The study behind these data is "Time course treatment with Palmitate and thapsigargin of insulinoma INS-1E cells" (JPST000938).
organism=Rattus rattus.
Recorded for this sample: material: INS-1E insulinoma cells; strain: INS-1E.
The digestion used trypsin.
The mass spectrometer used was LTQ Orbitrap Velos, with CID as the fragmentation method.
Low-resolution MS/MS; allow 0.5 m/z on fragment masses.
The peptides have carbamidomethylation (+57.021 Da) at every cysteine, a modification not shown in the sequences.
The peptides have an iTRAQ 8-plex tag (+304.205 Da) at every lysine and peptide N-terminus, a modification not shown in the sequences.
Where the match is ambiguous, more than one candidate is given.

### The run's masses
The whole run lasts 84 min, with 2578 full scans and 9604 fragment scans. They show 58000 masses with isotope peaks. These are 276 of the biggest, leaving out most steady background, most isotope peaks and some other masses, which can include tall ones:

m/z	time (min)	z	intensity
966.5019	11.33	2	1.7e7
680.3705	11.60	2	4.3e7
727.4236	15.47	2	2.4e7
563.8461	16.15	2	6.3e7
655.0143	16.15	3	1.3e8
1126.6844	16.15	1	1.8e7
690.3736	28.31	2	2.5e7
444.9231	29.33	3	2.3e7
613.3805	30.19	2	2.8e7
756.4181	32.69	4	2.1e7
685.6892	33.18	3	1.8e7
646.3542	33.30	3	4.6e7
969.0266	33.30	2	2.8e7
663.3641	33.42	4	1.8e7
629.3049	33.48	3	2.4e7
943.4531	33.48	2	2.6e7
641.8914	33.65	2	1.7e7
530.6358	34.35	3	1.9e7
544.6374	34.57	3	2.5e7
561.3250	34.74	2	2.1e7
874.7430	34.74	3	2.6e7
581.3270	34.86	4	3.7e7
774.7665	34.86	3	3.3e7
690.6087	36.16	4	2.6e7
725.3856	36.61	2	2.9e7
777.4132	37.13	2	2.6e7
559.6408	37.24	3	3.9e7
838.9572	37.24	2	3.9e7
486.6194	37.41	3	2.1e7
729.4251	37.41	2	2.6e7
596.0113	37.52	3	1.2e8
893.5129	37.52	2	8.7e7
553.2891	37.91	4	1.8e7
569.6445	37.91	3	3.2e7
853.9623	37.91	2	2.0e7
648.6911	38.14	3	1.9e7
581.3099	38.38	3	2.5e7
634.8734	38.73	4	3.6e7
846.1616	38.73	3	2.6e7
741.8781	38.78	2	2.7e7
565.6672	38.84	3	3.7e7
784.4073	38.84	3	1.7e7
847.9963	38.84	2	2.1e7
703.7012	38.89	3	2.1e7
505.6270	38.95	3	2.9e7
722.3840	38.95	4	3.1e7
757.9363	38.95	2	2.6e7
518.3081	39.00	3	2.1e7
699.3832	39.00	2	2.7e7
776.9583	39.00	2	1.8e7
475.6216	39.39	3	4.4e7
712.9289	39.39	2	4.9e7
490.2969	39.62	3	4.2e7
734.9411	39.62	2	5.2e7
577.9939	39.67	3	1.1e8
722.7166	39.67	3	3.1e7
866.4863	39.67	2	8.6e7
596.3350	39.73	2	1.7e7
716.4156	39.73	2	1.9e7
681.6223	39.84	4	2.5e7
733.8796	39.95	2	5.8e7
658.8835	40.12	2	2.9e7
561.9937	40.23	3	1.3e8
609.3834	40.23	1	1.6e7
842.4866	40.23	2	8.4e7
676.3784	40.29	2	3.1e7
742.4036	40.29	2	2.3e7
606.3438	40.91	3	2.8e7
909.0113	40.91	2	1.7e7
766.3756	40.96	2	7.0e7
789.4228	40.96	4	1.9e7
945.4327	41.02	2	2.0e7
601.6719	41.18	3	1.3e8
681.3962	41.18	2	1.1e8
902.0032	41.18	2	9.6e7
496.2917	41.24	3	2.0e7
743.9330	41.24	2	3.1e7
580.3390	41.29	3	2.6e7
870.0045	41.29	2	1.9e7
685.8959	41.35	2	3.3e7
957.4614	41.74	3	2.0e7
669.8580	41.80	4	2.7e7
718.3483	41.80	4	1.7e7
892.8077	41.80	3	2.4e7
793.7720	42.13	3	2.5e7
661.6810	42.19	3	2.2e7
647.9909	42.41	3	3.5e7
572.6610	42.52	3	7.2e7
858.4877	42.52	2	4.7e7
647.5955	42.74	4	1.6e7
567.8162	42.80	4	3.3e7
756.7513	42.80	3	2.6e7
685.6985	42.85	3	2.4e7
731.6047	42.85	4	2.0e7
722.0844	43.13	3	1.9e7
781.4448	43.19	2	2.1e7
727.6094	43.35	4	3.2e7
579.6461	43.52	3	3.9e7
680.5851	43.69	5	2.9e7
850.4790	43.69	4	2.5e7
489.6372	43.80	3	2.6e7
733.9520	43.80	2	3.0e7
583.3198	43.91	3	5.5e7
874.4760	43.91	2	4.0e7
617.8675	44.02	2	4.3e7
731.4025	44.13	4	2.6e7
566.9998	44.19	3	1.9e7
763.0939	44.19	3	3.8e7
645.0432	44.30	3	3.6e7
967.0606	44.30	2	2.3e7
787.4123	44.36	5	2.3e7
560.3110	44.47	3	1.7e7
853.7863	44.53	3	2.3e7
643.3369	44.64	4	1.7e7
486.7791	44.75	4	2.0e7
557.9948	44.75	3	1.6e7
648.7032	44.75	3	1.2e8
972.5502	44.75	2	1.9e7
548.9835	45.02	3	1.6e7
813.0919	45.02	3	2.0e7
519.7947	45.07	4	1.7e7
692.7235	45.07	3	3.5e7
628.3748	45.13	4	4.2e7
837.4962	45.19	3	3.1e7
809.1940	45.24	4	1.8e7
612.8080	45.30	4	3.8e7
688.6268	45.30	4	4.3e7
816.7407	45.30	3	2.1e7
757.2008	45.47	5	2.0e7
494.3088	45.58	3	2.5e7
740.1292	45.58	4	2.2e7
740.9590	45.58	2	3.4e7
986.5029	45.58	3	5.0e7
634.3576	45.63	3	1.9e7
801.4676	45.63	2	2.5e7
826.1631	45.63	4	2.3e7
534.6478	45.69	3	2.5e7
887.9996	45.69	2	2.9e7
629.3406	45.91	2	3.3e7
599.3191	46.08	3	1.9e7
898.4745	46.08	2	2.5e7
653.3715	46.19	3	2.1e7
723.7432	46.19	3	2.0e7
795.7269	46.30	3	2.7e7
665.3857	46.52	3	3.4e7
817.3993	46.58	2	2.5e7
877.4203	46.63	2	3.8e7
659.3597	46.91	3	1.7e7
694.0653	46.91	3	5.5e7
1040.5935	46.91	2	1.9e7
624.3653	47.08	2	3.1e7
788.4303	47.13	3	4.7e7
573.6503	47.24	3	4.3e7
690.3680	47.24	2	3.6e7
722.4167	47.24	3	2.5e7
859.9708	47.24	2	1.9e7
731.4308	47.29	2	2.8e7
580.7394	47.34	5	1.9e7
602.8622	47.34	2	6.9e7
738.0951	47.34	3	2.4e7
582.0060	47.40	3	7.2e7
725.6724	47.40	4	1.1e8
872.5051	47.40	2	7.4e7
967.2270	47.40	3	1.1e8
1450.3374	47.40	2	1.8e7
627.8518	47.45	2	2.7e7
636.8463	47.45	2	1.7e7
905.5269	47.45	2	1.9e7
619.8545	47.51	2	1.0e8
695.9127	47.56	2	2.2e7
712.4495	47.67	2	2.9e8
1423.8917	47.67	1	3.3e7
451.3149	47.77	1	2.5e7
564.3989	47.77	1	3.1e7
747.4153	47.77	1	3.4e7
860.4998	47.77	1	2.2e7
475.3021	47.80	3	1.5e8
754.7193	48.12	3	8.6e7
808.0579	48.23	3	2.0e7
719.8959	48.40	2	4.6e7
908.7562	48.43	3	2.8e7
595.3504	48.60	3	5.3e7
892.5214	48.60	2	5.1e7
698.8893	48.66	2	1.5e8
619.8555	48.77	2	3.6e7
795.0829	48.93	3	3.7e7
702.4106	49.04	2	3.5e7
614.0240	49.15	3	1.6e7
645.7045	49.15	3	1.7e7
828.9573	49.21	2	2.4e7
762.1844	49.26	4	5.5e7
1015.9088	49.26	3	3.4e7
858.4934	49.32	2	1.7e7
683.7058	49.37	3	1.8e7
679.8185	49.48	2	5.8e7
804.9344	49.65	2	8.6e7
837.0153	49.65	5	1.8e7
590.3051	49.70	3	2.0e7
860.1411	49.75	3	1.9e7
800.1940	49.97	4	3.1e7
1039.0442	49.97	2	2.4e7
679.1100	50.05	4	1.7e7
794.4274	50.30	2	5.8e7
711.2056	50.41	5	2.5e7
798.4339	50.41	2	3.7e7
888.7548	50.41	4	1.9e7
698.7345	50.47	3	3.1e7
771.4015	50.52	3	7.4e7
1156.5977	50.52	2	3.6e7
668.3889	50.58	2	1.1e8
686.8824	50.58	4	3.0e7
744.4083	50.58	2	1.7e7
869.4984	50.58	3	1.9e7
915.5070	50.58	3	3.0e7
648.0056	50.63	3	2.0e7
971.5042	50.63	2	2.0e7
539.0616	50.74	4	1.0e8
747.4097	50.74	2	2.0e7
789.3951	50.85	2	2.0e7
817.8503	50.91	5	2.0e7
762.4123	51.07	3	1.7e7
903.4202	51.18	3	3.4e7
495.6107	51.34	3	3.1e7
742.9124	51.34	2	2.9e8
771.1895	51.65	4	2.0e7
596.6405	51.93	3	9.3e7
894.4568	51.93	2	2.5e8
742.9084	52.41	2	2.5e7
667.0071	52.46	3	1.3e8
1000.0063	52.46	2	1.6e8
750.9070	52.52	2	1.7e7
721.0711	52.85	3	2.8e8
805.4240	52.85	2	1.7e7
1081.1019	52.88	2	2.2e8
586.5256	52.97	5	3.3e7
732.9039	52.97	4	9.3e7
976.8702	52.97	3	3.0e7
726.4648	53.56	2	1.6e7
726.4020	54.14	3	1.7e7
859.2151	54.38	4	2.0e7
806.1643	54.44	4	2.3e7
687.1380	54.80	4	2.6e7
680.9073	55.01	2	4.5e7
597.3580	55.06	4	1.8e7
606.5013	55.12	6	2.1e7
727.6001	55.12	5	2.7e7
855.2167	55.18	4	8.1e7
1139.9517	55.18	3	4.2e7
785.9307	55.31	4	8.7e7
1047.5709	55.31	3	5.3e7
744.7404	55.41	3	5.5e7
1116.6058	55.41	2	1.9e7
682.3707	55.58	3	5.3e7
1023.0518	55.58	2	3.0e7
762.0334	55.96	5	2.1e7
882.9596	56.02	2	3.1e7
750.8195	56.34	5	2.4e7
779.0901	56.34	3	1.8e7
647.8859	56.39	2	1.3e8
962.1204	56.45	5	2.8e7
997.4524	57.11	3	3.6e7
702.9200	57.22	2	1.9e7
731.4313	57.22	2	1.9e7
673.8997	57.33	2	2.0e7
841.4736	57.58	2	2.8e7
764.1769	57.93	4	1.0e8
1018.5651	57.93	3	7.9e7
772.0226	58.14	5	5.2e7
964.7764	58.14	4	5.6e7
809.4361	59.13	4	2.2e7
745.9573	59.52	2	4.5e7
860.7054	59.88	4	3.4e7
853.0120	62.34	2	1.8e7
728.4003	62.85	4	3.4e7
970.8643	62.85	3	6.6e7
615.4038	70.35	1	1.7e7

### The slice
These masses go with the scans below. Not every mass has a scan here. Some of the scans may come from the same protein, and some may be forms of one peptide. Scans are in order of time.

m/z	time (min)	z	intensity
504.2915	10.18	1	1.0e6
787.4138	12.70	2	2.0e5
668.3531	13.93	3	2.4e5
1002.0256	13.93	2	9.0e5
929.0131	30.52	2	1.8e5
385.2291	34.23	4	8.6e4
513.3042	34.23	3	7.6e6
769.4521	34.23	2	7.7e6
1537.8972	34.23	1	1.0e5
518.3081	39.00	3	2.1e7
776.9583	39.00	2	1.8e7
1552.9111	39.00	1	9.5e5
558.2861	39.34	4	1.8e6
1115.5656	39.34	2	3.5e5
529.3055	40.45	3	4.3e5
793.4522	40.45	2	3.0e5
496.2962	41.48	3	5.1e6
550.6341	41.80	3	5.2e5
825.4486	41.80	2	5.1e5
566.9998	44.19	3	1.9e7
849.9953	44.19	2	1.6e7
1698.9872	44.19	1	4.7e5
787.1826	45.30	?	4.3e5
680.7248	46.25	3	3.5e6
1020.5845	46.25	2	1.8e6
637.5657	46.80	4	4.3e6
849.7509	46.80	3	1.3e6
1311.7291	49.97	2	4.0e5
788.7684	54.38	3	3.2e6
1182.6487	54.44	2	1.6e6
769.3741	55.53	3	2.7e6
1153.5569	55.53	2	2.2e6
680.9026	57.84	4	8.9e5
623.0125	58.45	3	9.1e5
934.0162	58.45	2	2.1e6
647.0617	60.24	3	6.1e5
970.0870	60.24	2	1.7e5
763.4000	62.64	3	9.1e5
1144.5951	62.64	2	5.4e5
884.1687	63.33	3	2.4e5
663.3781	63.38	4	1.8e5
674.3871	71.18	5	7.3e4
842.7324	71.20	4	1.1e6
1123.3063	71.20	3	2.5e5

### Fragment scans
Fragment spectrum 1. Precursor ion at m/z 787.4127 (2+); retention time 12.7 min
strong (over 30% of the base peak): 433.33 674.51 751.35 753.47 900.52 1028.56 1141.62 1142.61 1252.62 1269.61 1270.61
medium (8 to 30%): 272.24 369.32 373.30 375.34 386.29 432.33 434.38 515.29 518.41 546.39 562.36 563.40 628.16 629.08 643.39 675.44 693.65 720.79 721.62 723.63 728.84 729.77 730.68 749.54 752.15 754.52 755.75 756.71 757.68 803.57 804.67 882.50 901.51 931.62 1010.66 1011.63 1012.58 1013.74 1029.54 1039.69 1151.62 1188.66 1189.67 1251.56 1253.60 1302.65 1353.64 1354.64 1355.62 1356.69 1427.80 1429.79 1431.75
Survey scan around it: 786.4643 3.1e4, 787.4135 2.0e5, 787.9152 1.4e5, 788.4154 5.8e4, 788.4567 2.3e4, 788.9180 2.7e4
Matches: {"QLQEQQENPR": "99%"}
Interpreted peaks:
272.24 y2
386.29 y3
515.29 y4
643.39 y5
900.52 y7
1028.56 y8
1141.62 y9
433.33 b1
546.39 b2
674.51 b3
803.57 b4
931.62 b5
1188.66 b7
1302.65 b8
882.50 y7-H2O
518.41 a2
434.38 b1 13C
675.44 b3 13C
804.67 b4 13C
901.51 y7 13C
1029.54 y8 13C
1142.61 y9 13C
1189.67 b7 13C

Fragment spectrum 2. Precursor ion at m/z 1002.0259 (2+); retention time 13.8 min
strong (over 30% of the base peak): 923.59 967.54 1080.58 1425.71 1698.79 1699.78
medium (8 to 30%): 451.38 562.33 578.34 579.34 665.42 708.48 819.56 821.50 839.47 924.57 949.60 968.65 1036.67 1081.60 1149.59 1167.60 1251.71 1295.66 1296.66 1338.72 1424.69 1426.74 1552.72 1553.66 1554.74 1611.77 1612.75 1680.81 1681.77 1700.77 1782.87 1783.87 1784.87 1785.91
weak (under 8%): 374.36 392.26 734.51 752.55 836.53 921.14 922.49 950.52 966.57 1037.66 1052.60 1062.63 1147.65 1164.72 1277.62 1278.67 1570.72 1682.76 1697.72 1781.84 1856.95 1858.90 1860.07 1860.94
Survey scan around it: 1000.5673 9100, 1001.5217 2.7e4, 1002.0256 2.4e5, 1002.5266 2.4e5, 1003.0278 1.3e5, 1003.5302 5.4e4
Matches: {"SGESSSQLSQEQK": "99%"}
Interpreted peaks:
451.38 y1
708.48 y3
836.53 y4
923.59 y5
1036.67 y6
1164.72 y7
1251.71 y8
1338.72 y9
1425.71 y10
1611.77 y12
392.26 b1
578.34 b3
665.42 b4
752.55 b5
839.47 b6
967.54 b7
1080.58 b8
1167.60 b9
1295.66 b10
1424.69 b11
1552.72 b12
562.33 y2-NH3
819.56 y4-NH3
1147.65 y7-NH3
734.51 b5-H2O
821.50 b6-H2O
1062.63 b8-H2O
1149.59 b9-H2O
1277.62 b10-H2O
1052.60 a8
924.57 y5 13C
968.65 b7 13C
1037.66 y6 13C
1081.60 b8 13C
1296.66 b10 13C
1426.74 y10 13C
1553.66 b12 13C
1612.75 y12 13C

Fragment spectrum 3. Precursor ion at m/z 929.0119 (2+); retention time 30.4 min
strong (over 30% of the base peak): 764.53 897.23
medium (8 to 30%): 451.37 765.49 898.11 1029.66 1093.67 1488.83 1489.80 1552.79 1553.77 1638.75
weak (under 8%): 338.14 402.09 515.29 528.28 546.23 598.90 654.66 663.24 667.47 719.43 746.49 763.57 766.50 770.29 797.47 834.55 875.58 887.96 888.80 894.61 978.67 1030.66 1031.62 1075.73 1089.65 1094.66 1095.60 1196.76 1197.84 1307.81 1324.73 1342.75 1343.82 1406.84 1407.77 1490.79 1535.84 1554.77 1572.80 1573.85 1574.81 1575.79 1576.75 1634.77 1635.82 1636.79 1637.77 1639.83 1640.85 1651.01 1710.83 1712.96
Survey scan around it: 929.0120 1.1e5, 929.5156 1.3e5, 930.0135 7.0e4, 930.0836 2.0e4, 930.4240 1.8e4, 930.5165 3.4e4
Matches: {"DLQTLECLEK": "15%", "NLMTSQPQMAK": "10%", "another sequence or form": "75%"}
The evidence is split between these peptides.
Interpreted peaks (first sequence):
451.37 y1
1196.76 y7
598.90 y7++
1324.73 y8
875.58 b5
1406.84 b9
515.29 b2-H2O
1197.84 y7 13C
1407.77 b9 13C

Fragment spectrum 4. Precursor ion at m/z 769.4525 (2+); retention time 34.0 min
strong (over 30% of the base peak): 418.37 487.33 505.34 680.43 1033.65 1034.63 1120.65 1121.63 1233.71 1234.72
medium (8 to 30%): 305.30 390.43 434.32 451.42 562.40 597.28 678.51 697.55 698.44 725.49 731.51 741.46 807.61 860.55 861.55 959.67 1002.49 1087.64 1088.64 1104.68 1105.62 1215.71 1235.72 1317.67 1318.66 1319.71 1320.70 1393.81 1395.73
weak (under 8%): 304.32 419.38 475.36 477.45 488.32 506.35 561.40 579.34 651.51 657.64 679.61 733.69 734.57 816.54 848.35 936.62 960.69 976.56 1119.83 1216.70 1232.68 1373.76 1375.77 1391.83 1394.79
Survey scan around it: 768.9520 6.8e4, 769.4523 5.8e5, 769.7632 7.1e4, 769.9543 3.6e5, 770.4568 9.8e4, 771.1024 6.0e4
Matches: {"LSPEEVQK": "99%"}
Interpreted peaks:
451.42 y1
579.34 y2
678.51 y3
807.61 y4
936.62 y5
1033.65 y6
1120.65 y7
418.37 b1
505.34 b2
731.51 b4
860.55 b5
959.67 b6
1087.64 b7
434.32 y1-NH3
561.40 y2-H2O
562.40 y2-NH3
487.33 b2-H2O
390.43 a1
477.45 a2
419.38 b1 13C
506.35 b2 13C
679.61 y3 13C
861.55 b5 13C
960.69 b6 13C
1034.63 y6 13C
1088.64 b7 13C
1121.63 y7 13C

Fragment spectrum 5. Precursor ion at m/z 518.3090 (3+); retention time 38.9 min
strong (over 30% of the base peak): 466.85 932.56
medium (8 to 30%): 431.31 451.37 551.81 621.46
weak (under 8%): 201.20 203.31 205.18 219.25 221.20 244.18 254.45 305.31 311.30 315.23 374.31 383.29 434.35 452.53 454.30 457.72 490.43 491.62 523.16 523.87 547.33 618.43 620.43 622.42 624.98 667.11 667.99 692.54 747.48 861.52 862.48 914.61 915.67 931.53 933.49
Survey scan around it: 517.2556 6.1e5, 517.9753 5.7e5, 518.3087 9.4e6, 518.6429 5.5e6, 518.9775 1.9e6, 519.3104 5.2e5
Matches: {"EIAENALGK": "99%"}
Interpreted peaks:
451.37 y1
621.46 y3
311.30 y3++
692.54 y4
547.33 b2
618.43 b3
747.48 b4
861.52 b5
431.31 b5++
932.56 b6
466.85 b6++
551.81 b8++
490.43 y2-H2O
452.53 y1 13C
491.62 y2-H2O 13C
622.42 y3 13C
862.48 b5 13C
933.49 b6 13C

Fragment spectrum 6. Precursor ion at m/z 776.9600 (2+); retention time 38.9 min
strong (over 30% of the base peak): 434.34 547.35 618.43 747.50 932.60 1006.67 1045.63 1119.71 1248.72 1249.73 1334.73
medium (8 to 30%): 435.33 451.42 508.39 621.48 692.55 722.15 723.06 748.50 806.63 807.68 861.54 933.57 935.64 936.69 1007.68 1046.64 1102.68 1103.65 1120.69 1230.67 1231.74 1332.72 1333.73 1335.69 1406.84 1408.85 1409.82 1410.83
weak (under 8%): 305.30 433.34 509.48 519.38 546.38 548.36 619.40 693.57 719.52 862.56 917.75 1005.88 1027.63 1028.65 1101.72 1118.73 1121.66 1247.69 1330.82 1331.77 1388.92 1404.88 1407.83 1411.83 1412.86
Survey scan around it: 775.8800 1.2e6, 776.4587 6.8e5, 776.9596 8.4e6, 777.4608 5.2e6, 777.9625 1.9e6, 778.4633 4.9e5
Same neutral mass as scan 5, at another charge and at about the same time. Recurring here: that scan's b2, b3, b4, b5, b6, y1, y3 and y4.
Matches: {"EIAENALGK": "99%"}
Interpreted peaks:
451.42 y1
508.39 y2
621.48 y3
692.55 y4
806.63 y5
935.64 y6
1006.67 y7
1119.71 y8
434.34 b1
547.35 b2
618.43 b3
747.50 b4
861.54 b5
932.60 b6
1045.63 b7
1102.68 b8
433.34 y1-H2O
917.75 y6-H2O
1101.72 y8-H2O
1027.63 b7-H2O
519.38 a2
719.52 a4
435.33 b1 13C
509.48 y2 13C
548.36 b2 13C
619.40 b3 13C
693.57 y4 13C
748.50 b4 13C
807.68 y5 13C
862.56 b5 13C
933.57 b6 13C
936.69 y6 13C
1007.68 y7 13C
1046.64 b7 13C
1103.65 b8 13C
1120.69 y8 13C

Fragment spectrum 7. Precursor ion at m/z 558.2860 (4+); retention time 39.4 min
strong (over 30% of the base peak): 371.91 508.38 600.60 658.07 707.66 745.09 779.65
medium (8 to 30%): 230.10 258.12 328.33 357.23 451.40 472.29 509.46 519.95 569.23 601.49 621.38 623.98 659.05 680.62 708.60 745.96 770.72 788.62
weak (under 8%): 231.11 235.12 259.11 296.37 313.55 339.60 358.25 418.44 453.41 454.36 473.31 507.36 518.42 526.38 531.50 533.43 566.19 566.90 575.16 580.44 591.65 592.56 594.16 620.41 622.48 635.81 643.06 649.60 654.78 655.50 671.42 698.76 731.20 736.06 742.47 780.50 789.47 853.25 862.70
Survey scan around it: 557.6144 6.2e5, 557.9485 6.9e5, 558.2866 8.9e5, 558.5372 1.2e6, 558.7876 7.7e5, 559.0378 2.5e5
Matches: {"NSDM(+15.99)HLLDLESM(+15.99)GK": "99%"}
Interpreted peaks:
451.40 y1
508.38 y2
655.50 y3
328.33 y3++
742.47 y4
371.91 y4++
621.38 b3
623.98 b8++
680.62 b9++
745.09 b10++
788.62 b11++
779.65 b11-H2O++
509.46 y2 13C
622.48 b3 13C

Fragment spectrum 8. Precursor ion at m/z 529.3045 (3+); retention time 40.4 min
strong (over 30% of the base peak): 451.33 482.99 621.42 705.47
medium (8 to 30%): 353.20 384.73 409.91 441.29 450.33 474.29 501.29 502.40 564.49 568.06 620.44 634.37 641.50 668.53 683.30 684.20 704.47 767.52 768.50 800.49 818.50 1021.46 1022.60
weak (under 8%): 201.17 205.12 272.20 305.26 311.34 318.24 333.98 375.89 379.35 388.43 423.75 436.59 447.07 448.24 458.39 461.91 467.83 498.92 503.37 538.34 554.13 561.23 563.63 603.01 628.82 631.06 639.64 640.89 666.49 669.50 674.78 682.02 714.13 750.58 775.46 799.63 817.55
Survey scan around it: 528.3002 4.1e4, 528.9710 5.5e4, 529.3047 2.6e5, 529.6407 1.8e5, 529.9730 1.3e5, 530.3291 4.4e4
Matches: {"EAEAIM(+15.99)GLK": "90%"}
Interpreted peaks:
451.33 y1
564.49 y2
621.42 y3
311.34 y3++
768.50 y4
384.73 y4++
441.29 y5++
634.37 b3
705.47 b4
353.20 b4++
818.50 b5
409.91 b5++
482.99 b6++
1022.60 b7
800.49 b5-H2O
474.29 b6-H2O++
568.06 y8-H2O++ or b8++

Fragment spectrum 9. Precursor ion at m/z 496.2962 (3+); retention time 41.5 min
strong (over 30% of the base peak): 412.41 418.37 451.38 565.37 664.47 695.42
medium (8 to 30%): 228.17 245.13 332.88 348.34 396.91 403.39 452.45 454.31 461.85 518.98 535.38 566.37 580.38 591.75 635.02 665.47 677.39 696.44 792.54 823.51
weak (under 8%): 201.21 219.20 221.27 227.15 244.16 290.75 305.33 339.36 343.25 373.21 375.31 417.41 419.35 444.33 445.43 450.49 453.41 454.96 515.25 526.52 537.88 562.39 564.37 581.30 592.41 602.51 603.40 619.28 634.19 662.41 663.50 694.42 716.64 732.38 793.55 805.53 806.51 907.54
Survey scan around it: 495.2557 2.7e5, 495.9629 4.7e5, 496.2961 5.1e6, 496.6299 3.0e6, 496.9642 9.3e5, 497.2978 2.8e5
Matches: {"LFVQDEK": "99%"}
Interpreted peaks:
451.38 y1
580.38 y2
290.75 y2++
695.42 y3
348.34 y3++
823.51 y4
412.41 y4++
461.85 y5++
535.38 y6++
418.37 b1
565.37 b2
664.47 b3
332.88 b3++
792.54 b4
396.91 b4++
907.54 b5
454.31 b5++
518.98 b6++
562.39 y2-H2O
677.39 y3-H2O
403.39 y4-H2O++
419.35 b1 13C
452.45 y1 13C
566.37 b2 13C
581.30 y2 13C
665.47 b3 13C
696.44 y3 13C
793.55 b4 13C

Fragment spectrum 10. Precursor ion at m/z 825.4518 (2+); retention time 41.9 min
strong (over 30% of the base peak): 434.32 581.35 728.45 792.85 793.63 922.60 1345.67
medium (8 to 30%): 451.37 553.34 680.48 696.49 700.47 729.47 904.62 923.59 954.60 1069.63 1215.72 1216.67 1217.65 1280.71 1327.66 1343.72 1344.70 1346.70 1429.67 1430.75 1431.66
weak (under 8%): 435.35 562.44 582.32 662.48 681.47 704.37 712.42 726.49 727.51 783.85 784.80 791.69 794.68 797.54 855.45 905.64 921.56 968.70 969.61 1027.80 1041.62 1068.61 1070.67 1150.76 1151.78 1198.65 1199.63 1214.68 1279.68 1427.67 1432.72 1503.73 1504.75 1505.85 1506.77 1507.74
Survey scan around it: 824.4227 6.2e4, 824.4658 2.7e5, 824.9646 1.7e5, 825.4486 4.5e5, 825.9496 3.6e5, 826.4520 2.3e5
Matches: {"EFFPESGTK": "99%"}
Interpreted peaks:
451.37 y1
696.49 y4
922.60 y6
1069.63 y7
1216.67 y8
434.32 b1
581.35 b2
728.45 b3
954.60 b5
1041.62 b6
904.62 y6-H2O
1198.65 y8-H2O
553.34 a2
700.47 a3
797.54 a4
435.35 b1 13C
582.32 b2 13C
729.47 b3 13C
923.59 y6 13C
1217.65 y8 13C

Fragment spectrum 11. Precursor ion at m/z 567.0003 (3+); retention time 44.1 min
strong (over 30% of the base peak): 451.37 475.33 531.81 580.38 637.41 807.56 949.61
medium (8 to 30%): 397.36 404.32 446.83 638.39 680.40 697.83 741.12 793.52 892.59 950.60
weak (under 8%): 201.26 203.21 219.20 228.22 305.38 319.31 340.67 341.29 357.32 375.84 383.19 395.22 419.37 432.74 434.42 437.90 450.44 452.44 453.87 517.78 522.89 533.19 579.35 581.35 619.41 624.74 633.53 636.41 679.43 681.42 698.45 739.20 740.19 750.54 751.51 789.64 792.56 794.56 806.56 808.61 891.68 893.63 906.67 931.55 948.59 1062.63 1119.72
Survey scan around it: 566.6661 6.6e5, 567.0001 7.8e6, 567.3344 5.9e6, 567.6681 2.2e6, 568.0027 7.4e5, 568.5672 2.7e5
Matches: {"EVM(+15.99)IVGIGEK": "99%"}
Interpreted peaks:
451.37 y1
580.38 y2
637.41 y3
319.31 y3++
750.54 y4
375.84 y4++
807.56 y5
404.32 y5++
906.67 y6
453.87 y6++
680.40 b3
793.52 b4
397.36 b4++
892.59 b5
446.83 b5++
949.61 b6
475.33 b6++
1062.63 b7
531.81 b7++
1119.72 b8
619.41 y3-H2O
437.90 b5-H2O++
522.89 b7-H2O++
452.44 y1 13C
581.35 y2 13C
638.39 y3 13C
681.42 b3 13C
751.51 y4 13C
794.56 b4 13C
808.61 y5 13C
893.63 b5 13C
950.60 b6 13C

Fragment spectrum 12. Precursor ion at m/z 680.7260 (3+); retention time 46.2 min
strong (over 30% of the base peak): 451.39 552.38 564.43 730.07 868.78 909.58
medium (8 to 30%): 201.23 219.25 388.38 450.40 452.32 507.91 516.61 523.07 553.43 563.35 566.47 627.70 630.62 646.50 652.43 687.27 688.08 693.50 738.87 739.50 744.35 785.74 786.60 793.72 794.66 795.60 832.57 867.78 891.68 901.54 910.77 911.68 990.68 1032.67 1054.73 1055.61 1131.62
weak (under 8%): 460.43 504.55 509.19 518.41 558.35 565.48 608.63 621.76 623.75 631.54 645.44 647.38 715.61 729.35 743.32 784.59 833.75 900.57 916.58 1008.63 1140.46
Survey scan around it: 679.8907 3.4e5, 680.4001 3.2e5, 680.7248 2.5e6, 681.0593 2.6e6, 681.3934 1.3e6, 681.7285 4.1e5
Matches: {"NVQSVSIVDTELK": "99%"}
Interpreted peaks:
451.39 y1
564.43 y2
693.50 y3
794.66 y4
909.58 y5
1008.63 y6
518.41 b2
646.50 b3
832.57 b5
460.43 b6++
1032.67 b7
1131.62 b8
566.47 b8++
738.87 b11++
990.68 y6-H2O
552.38 y7-H2O++
645.44 y9-H2O++
715.61 b4-H2O
901.54 b6-H2O
507.91 b7-H2O++
730.07 b11-H2O++
452.32 y1 13C
565.48 y2 13C
647.38 b3 13C
833.75 b5 13C
910.77 y5 13C

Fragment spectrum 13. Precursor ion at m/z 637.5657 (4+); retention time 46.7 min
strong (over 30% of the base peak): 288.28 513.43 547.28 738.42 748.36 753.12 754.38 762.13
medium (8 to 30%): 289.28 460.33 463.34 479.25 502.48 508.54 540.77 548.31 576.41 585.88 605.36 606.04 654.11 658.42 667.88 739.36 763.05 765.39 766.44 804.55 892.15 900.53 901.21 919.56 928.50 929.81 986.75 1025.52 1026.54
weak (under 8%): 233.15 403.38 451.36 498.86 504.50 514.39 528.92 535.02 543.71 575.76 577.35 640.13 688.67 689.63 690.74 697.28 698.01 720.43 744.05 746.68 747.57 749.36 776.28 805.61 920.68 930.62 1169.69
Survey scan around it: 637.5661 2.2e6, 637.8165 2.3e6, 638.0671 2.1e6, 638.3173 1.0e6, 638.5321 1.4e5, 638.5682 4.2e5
Matches: {"SALLDDHLHSEPYW(+31.99)SGDLR": "90%"}
Interpreted peaks:
288.28 y2
403.38 y3
460.33 y4
547.28 y5
765.39 y6
928.50 y7
1025.52 y8
513.43 y8++
746.68 y12++
929.81 y15++
986.75 y16++
463.34 b2
576.41 b3
804.55 b5
919.56 b6
528.92 b7++
1169.69 b8
654.11 b9++
762.13 b11++
508.54 b11+++
540.77 b12+++
892.15 b13++
667.88 b14+++
754.38 b17+++
753.12 b11-H2O++
748.36 y6-NH3 or b17-H2O+++
548.31 y5 13C
577.35 b3 13C
766.44 y6 13C
805.61 b5 13C
920.68 b6 13C
1026.54 y8 13C

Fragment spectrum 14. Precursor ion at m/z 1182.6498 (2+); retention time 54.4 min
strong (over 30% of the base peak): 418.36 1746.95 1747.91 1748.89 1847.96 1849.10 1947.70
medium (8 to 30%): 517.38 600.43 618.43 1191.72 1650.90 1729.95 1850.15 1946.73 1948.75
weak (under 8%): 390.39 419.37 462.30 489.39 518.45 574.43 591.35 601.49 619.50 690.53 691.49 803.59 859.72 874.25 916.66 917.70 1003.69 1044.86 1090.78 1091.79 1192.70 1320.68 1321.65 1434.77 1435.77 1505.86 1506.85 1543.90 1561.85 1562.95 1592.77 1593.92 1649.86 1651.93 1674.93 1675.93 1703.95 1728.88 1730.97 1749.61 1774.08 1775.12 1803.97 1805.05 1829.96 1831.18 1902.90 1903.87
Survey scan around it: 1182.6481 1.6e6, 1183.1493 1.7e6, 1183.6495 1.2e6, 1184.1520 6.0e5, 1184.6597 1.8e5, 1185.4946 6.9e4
Matches: {"LVTPGSANETSSILVESVTR": "99%"}
Interpreted peaks:
462.30 y4
591.35 y5
690.53 y6
803.59 y7
916.66 y8
1003.69 y9
1090.78 y10
1191.72 y11
1320.68 y12
1434.77 y13
1505.86 y14
1592.77 y15
1649.86 y16
1746.95 y17
1847.96 y18
418.36 b1
517.38 b2
618.43 b3
1561.85 b13
1674.93 b14
1774.08 b15
1728.88 y17-H2O
1729.95 y17-NH3
1829.96 y18-H2O
600.43 b3-H2O
1543.90 b13-H2O
390.39 a1
489.39 a2
419.37 b1 13C
518.45 b2 13C
601.49 b3-H2O 13C
619.50 b3 13C
1091.79 y10 13C
1192.70 y11 13C
1321.65 y12 13C
1435.77 y13 13C
1506.85 y14 13C
1562.95 b13 13C
1593.92 y15 13C
1675.93 b14 13C
1730.97 y17-NH3 13C
1747.91 y17 13C
1775.12 b15 13C
1849.10 y18 13C

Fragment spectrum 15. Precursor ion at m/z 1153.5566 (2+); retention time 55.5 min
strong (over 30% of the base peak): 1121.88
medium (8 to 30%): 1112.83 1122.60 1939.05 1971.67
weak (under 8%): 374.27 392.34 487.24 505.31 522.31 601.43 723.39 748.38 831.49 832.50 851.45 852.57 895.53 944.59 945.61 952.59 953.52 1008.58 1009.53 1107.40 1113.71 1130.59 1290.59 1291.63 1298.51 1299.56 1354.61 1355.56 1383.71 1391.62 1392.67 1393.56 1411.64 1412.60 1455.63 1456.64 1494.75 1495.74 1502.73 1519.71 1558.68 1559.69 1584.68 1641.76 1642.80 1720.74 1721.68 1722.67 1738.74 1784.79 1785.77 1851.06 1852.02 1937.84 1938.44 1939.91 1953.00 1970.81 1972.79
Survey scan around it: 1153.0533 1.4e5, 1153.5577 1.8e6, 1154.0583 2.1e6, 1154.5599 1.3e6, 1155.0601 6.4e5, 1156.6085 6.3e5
Matches: {"SLW(+31.99)QTCGELM(+15.99)FSLEPR": "90%"}
Interpreted peaks:
601.43 y5
748.38 y6
1008.58 y8
1354.61 y11
1455.63 y12
505.31 b2
723.39 b3
851.45 b4
952.59 b5
1298.51 b8
1411.64 b9
1558.68 b10
1784.79 y14-NH3
852.57 b4 13C
953.52 b5 13C
1009.53 y8 13C
1299.56 b8 13C
1355.56 y11 13C
1412.60 b9 13C
1456.64 y12 13C
1559.69 b10 13C

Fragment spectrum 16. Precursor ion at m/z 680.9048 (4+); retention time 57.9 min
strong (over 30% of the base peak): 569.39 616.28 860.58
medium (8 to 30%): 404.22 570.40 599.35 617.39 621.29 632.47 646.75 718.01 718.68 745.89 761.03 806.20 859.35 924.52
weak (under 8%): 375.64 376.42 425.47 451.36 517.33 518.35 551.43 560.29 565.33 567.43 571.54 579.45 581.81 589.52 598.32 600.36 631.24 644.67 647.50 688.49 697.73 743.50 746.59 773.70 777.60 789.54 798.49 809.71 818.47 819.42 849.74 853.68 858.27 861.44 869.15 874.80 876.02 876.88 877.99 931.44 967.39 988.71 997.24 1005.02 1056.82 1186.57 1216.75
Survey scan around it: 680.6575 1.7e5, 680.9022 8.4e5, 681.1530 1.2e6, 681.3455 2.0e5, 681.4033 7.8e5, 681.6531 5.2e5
Matches: {"VLDLDLFRVDKGGDPALIR": "99%"}
Interpreted peaks:
569.39 y5
798.49 y8
616.28 y9++
874.80 y13++
621.29 y14+++
988.71 y15++
404.22 b1
517.33 b2
632.47 b3
860.58 b5
688.49 b9++
745.89 b10++
551.43 y5-H2O
376.42 a1
570.40 y5 13C
861.44 b5 13C

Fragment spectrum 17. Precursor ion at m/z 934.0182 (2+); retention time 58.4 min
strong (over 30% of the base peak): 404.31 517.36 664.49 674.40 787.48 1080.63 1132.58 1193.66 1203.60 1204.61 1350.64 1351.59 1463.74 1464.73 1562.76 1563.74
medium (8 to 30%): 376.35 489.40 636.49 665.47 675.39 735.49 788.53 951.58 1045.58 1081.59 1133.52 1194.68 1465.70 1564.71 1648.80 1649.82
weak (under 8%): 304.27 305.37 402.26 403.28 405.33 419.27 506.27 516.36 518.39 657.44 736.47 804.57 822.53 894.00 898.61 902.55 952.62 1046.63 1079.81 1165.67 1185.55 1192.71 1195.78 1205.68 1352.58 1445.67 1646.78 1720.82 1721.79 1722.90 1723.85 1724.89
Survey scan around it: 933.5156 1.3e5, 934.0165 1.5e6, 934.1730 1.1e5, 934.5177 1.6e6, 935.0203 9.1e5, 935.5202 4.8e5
Matches: {"VLFASEEIPASPFR": "99%"}
Interpreted peaks:
419.27 y3
506.27 y4
674.40 y6
787.48 y7
1045.58 y9
1132.58 y10
1203.60 y11
1350.64 y12
1463.74 y13
404.31 b1
517.36 b2
664.49 b3
735.49 b4
822.53 b5
951.58 b6
1080.63 b7
1193.66 b8
304.27 y2-H2O
402.26 y3-NH3
657.44 y6-NH3
898.61 y8-H2O
1185.55 y11-H2O
1445.67 y13-H2O
804.57 b5-H2O
376.35 a1
489.40 a2
636.49 a3
1165.67 a8
405.33 b1 13C
518.39 b2 13C
665.47 b3 13C
675.39 y6 13C
736.47 b4 13C
788.53 y7 13C
952.62 b6 13C
1046.63 y9 13C
1081.59 b7 13C
1133.52 y10 13C
1194.68 b8 13C
1204.61 y11 13C
1351.59 y12 13C
1464.73 y13 13C

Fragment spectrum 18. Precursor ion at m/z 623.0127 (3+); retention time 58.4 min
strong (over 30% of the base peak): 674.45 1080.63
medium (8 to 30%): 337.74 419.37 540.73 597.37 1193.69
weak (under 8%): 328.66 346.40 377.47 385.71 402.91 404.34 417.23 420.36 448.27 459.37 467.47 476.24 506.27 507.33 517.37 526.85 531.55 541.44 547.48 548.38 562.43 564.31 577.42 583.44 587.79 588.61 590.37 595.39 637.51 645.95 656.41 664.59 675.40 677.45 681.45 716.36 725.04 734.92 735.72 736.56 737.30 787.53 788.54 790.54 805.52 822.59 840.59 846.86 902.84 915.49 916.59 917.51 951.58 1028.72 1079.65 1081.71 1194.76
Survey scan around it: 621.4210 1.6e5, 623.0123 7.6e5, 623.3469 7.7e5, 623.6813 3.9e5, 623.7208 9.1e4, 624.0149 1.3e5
Same neutral mass as scan 17, in a different charge state and at about the same time. Recurring here: scan 17's b3, b6, b7, b8, y3, y4, y6 and y7.
Matches: {"VLFASEEIPASPFR": "99%"}
Interpreted peaks:
419.37 y3
506.27 y4
577.42 y5
674.45 y6
337.74 y6++
787.53 y7
916.59 y8
404.34 b1
517.37 b2
664.59 b3
951.58 b6
1080.63 b7
540.73 b7++
1193.69 b8
597.37 b8++
725.04 b11++
656.41 y6-H2O
420.36 y3 13C
507.33 y4 13C
675.40 y6 13C
788.54 y7 13C
917.51 y8 13C
1081.71 b7 13C
1194.76 b8 13C

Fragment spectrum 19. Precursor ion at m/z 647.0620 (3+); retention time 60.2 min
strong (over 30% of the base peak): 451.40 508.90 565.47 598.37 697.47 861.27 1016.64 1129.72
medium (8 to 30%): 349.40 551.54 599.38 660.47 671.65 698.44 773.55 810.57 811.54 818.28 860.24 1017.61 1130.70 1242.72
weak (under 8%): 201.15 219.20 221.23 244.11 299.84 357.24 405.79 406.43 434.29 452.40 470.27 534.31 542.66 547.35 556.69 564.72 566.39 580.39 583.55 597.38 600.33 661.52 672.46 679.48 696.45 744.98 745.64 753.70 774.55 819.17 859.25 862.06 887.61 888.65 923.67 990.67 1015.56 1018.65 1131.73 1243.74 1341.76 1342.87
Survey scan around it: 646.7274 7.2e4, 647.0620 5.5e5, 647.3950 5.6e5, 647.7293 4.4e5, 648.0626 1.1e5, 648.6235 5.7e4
Matches: {"ELIINEILVM(+15.99)K": "99%"}
Interpreted peaks:
451.40 y1
598.37 y2
299.84 y2++
697.47 y3
349.40 y3++
810.57 y4
405.79 y4++
923.67 y5
753.70 y10++
547.35 b2
660.47 b3
773.55 b4
887.61 b5
1016.64 b6
508.90 b6++
1129.72 b7
565.47 b7++
1242.72 b8
1341.76 b9
671.65 b9++
580.39 y2-H2O
679.48 y3-H2O
452.40 y1 13C
599.38 y2 13C
661.52 b3 13C
698.44 y3 13C
774.55 b4 13C
811.54 y4 13C
888.65 b5 13C
1017.61 b6 13C
1130.70 b7 13C
1243.74 b8 13C
1342.87 b9 13C

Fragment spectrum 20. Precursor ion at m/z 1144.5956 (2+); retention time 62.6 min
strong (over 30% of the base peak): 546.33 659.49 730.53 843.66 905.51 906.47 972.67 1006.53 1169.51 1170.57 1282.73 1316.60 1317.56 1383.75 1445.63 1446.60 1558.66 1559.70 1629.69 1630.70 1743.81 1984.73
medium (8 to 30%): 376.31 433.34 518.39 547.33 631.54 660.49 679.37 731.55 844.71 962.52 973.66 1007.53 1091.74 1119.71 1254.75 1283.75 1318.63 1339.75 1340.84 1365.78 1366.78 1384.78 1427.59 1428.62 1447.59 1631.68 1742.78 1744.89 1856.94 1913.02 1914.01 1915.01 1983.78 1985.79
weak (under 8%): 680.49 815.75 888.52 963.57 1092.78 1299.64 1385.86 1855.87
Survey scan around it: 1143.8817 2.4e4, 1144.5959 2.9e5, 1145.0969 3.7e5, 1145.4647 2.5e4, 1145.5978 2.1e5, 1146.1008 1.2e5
Matches: {"AGLLALEFYTPETANW(+31.99)R": "85%", "another sequence or form": "15%"}
Interpreted peaks:
679.37 y5
905.51 y7
1006.53 y8
1169.51 y9
1316.60 y10
1445.63 y11
1558.66 y12
1629.69 y13
1742.78 y14
1855.87 y15
1913.02 y16
376.31 b1
433.34 b2
546.33 b3
659.49 b4
730.53 b5
843.66 b6
972.67 b7
1119.71 b8
1282.73 b9
1383.75 b10
888.52 y7-NH3
1299.64 y10-NH3
1427.59 y11-H2O
1428.62 y11-NH3
1365.78 b10-H2O
518.39 a3
631.54 a4
1091.74 a8
1254.75 a9
547.33 b3 13C
660.49 b4 13C
680.49 y5 13C
731.55 b5 13C
844.71 b6 13C
906.47 y7 13C
973.66 b7 13C
1007.53 y8 13C
1170.57 y9 13C
1283.75 b9 13C
1317.56 y10 13C
1366.78 b10-H2O 13C
1384.78 b10 13C
1446.60 y11 13C
1630.70 y13 13C
1743.81 y14 13C
1856.94 y15 13C

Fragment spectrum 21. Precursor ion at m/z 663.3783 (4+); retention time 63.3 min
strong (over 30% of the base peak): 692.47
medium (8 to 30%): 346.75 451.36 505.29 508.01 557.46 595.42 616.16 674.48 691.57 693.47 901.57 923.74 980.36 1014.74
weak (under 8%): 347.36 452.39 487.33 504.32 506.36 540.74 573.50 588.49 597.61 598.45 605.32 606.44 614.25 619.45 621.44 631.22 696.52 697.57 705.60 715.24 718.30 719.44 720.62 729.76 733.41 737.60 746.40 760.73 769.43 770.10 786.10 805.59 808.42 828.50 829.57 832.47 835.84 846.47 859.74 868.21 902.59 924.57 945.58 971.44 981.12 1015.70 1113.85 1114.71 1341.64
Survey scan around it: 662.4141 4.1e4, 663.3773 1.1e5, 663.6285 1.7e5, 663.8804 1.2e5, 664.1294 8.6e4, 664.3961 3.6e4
Matches: {"SIPLEGLVQSELM(+15.99)QLPSGK": "99%"}
Interpreted peaks:
451.36 y1
595.42 y3
692.47 y4
346.75 y4++
805.59 y5
705.60 y10++
769.43 y11++
505.29 b2
901.57 b6
1014.74 b7
508.01 b7++
1113.85 b8
557.46 b8++
621.44 b9++
786.10 b12++
923.74 b14++
980.36 b15++
674.48 y4-H2O
487.33 b2-H2O
452.39 y1 13C
506.36 b2 13C
693.47 y4 13C
902.59 b6 13C
1015.70 b7 13C
1114.71 b8 13C

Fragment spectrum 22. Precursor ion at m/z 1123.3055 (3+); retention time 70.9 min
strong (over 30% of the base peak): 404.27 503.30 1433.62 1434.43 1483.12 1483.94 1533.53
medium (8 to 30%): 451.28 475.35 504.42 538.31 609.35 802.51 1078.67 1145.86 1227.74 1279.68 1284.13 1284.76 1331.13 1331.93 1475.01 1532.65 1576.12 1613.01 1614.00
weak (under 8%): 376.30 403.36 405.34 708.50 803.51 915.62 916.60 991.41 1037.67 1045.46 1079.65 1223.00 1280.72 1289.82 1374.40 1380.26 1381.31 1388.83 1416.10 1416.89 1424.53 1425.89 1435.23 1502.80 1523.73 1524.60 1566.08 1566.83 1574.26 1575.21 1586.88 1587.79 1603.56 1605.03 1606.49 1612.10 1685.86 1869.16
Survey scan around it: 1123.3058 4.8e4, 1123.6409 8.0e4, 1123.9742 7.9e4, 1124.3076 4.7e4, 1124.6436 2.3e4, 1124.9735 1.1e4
Matches: {"VVPSDLYPLVLGFLRDNQLSEVASK": "99%"}
Interpreted peaks:
451.28 y1
538.31 y2
609.35 y3
708.50 y4
1037.67 y7
1279.68 y9
1145.86 y18++
1284.13 y20++
1433.62 y23++
1483.12 y24++
404.27 b1
503.30 b2
802.51 b5
915.62 b6
1078.67 b7
1331.13 b21++
1380.26 b22++
376.30 a1
475.35 a2
405.34 b1 13C
504.42 b2 13C
803.51 b5 13C
916.60 b6 13C
1079.65 b7 13C
1280.72 y9 13C

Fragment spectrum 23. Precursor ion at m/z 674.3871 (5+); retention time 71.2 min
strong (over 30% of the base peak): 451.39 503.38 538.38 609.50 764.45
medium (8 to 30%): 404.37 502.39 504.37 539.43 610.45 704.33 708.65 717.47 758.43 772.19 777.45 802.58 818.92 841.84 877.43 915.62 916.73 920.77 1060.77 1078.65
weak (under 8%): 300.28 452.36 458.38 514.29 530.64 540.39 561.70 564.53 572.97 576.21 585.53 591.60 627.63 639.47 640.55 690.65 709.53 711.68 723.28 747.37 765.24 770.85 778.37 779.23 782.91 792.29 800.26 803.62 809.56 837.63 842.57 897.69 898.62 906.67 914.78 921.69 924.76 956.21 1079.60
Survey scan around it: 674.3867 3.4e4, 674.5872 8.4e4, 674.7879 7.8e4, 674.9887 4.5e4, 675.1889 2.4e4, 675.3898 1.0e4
The same neutral mass as scan 22, in a different charge state and at about the same time. The peaks in common include that scan's b2, b5, b6, b7, y1, y2, y3 and y4.
Matches: {"VVPSDLYPLVLGFLRDNQLSEVASK": "99%"}
Interpreted peaks:
451.39 y1
538.38 y2
609.50 y3
708.65 y4
837.63 y5
764.45 y18+++
818.92 y19+++
404.37 b1
503.38 b2
802.58 b5
915.62 b6
1078.65 b7
452.36 y1 13C
504.37 b2 13C
539.43 y2 13C
610.45 y3 13C
709.53 y4 13C
803.62 b5 13C
916.73 b6 13C

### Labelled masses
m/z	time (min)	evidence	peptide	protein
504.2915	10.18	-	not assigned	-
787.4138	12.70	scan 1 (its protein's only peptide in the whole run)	QLQEQQENPR	Evi5l (rests on one peptide)
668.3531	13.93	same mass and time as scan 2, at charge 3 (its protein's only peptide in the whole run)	SGESSSQLSQEQK	Ppp1r21 (rests on one peptide)
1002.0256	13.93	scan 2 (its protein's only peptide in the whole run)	SGESSSQLSQEQK	Ppp1r21 (rests on one peptide)
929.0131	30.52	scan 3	DLQTLECLEK (only a guess)	-
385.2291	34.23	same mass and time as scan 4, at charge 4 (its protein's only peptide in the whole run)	LSPEEVQK	Pam16 (rests on one peptide)
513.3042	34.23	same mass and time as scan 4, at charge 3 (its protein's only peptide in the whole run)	LSPEEVQK	Pam16 (rests on one peptide)
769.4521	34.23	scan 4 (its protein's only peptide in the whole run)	LSPEEVQK	Pam16 (rests on one peptide)
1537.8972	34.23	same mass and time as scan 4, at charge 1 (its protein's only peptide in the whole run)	LSPEEVQK	Pam16 (rests on one peptide)
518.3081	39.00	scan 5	EIAENALGK	Hnrnph3
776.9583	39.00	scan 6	EIAENALGK	Hnrnph3
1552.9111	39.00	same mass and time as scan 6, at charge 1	EIAENALGK	Hnrnph3
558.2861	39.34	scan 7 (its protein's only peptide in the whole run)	NSDM(+15.99)HLLDLESM(+15.99)GK	Rabgap1 (rests on one peptide)
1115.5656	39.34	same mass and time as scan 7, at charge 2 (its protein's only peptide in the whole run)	NSDM(+15.99)HLLDLESM(+15.99)GK	Rabgap1 (rests on one peptide)
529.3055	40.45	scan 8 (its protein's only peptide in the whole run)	EAEAIM(+15.99)GLK	Evi5 (rests on one peptide)
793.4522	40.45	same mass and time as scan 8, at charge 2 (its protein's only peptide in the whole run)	EAEAIM(+15.99)GLK	Evi5 (rests on one peptide)
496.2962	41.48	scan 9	LFVQDEK	Dpp3
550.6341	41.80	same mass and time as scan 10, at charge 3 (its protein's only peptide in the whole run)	EFFPESGTK	Yars2 (rests on one peptide)
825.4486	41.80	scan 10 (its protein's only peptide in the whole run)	EFFPESGTK	Yars2 (rests on one peptide)
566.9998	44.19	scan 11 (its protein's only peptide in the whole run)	EVM(+15.99)IVGIGEK	Atp5f1c (rests on one peptide)
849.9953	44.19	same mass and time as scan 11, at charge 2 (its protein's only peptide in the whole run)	EVM(+15.99)IVGIGEK	Atp5f1c (rests on one peptide)
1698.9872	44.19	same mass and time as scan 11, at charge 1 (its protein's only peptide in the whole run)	EVM(+15.99)IVGIGEK	Atp5f1c (rests on one peptide)
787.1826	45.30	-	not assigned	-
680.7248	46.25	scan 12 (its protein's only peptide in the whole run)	NVQSVSIVDTELK	Trip13 (rests on one peptide)
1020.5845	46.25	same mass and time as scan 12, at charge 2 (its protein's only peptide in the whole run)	NVQSVSIVDTELK	Trip13 (rests on one peptide)
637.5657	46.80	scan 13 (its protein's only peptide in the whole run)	SALLDDHLHSEPYW(+31.99)SGDLR	Sun2 (rests on one peptide)
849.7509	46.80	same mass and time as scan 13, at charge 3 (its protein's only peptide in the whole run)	SALLDDHLHSEPYW(+31.99)SGDLR	Sun2 (rests on one peptide)
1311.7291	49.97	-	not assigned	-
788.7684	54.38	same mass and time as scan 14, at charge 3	LVTPGSANETSSILVESVTR	Flnb
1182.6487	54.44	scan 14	LVTPGSANETSSILVESVTR	Flnb
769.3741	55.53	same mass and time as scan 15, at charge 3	SLW(+31.99)QTCGELM(+15.99)FSLEPR	Dpp3
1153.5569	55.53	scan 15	SLW(+31.99)QTCGELM(+15.99)FSLEPR	Dpp3
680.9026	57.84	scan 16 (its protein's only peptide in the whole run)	VLDLDLFRVDKGGDPALIR	Sars1 (rests on one peptide)
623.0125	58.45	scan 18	VLFASEEIPASPFR	Flnb
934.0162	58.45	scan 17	VLFASEEIPASPFR	Flnb
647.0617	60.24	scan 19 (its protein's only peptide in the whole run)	ELIINEILVM(+15.99)K	Pak2 (rests on one peptide)
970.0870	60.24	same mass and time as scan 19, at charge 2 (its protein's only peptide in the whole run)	ELIINEILVM(+15.99)K	Pak2 (rests on one peptide)
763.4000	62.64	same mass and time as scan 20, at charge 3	AGLLALEFYTPETANW(+31.99)R	Dpp3
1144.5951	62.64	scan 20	AGLLALEFYTPETANW(+31.99)R	Dpp3
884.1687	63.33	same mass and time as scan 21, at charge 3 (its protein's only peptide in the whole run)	SIPLEGLVQSELM(+15.99)QLPSGK	Farsa (rests on one peptide)
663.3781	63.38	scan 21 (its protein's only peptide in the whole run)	SIPLEGLVQSELM(+15.99)QLPSGK	Farsa (rests on one peptide)
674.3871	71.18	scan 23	VVPSDLYPLVLGFLRDNQLSEVASK	Nolc1
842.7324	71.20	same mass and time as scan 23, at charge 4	VVPSDLYPLVLGFLRDNQLSEVASK	Nolc1
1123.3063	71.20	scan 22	VVPSDLYPLVLGFLRDNQLSEVASK	Nolc1

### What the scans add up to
- Scans 9, 15 and 20: 3 peptides of Dipeptidyl peptidase 3 (Dpp3, O55096, Rattus norvegicus). These scans cover residues 142-157, 460-466 and 549-565 of its 738 residues.
- Scans 14, 17 and 18: 2 peptides of Filamin B (Flnb, A0A0G2JXT8, Rattus norvegicus). These scans cover residues 823-836 and 2476-2495 of its 2602 residues.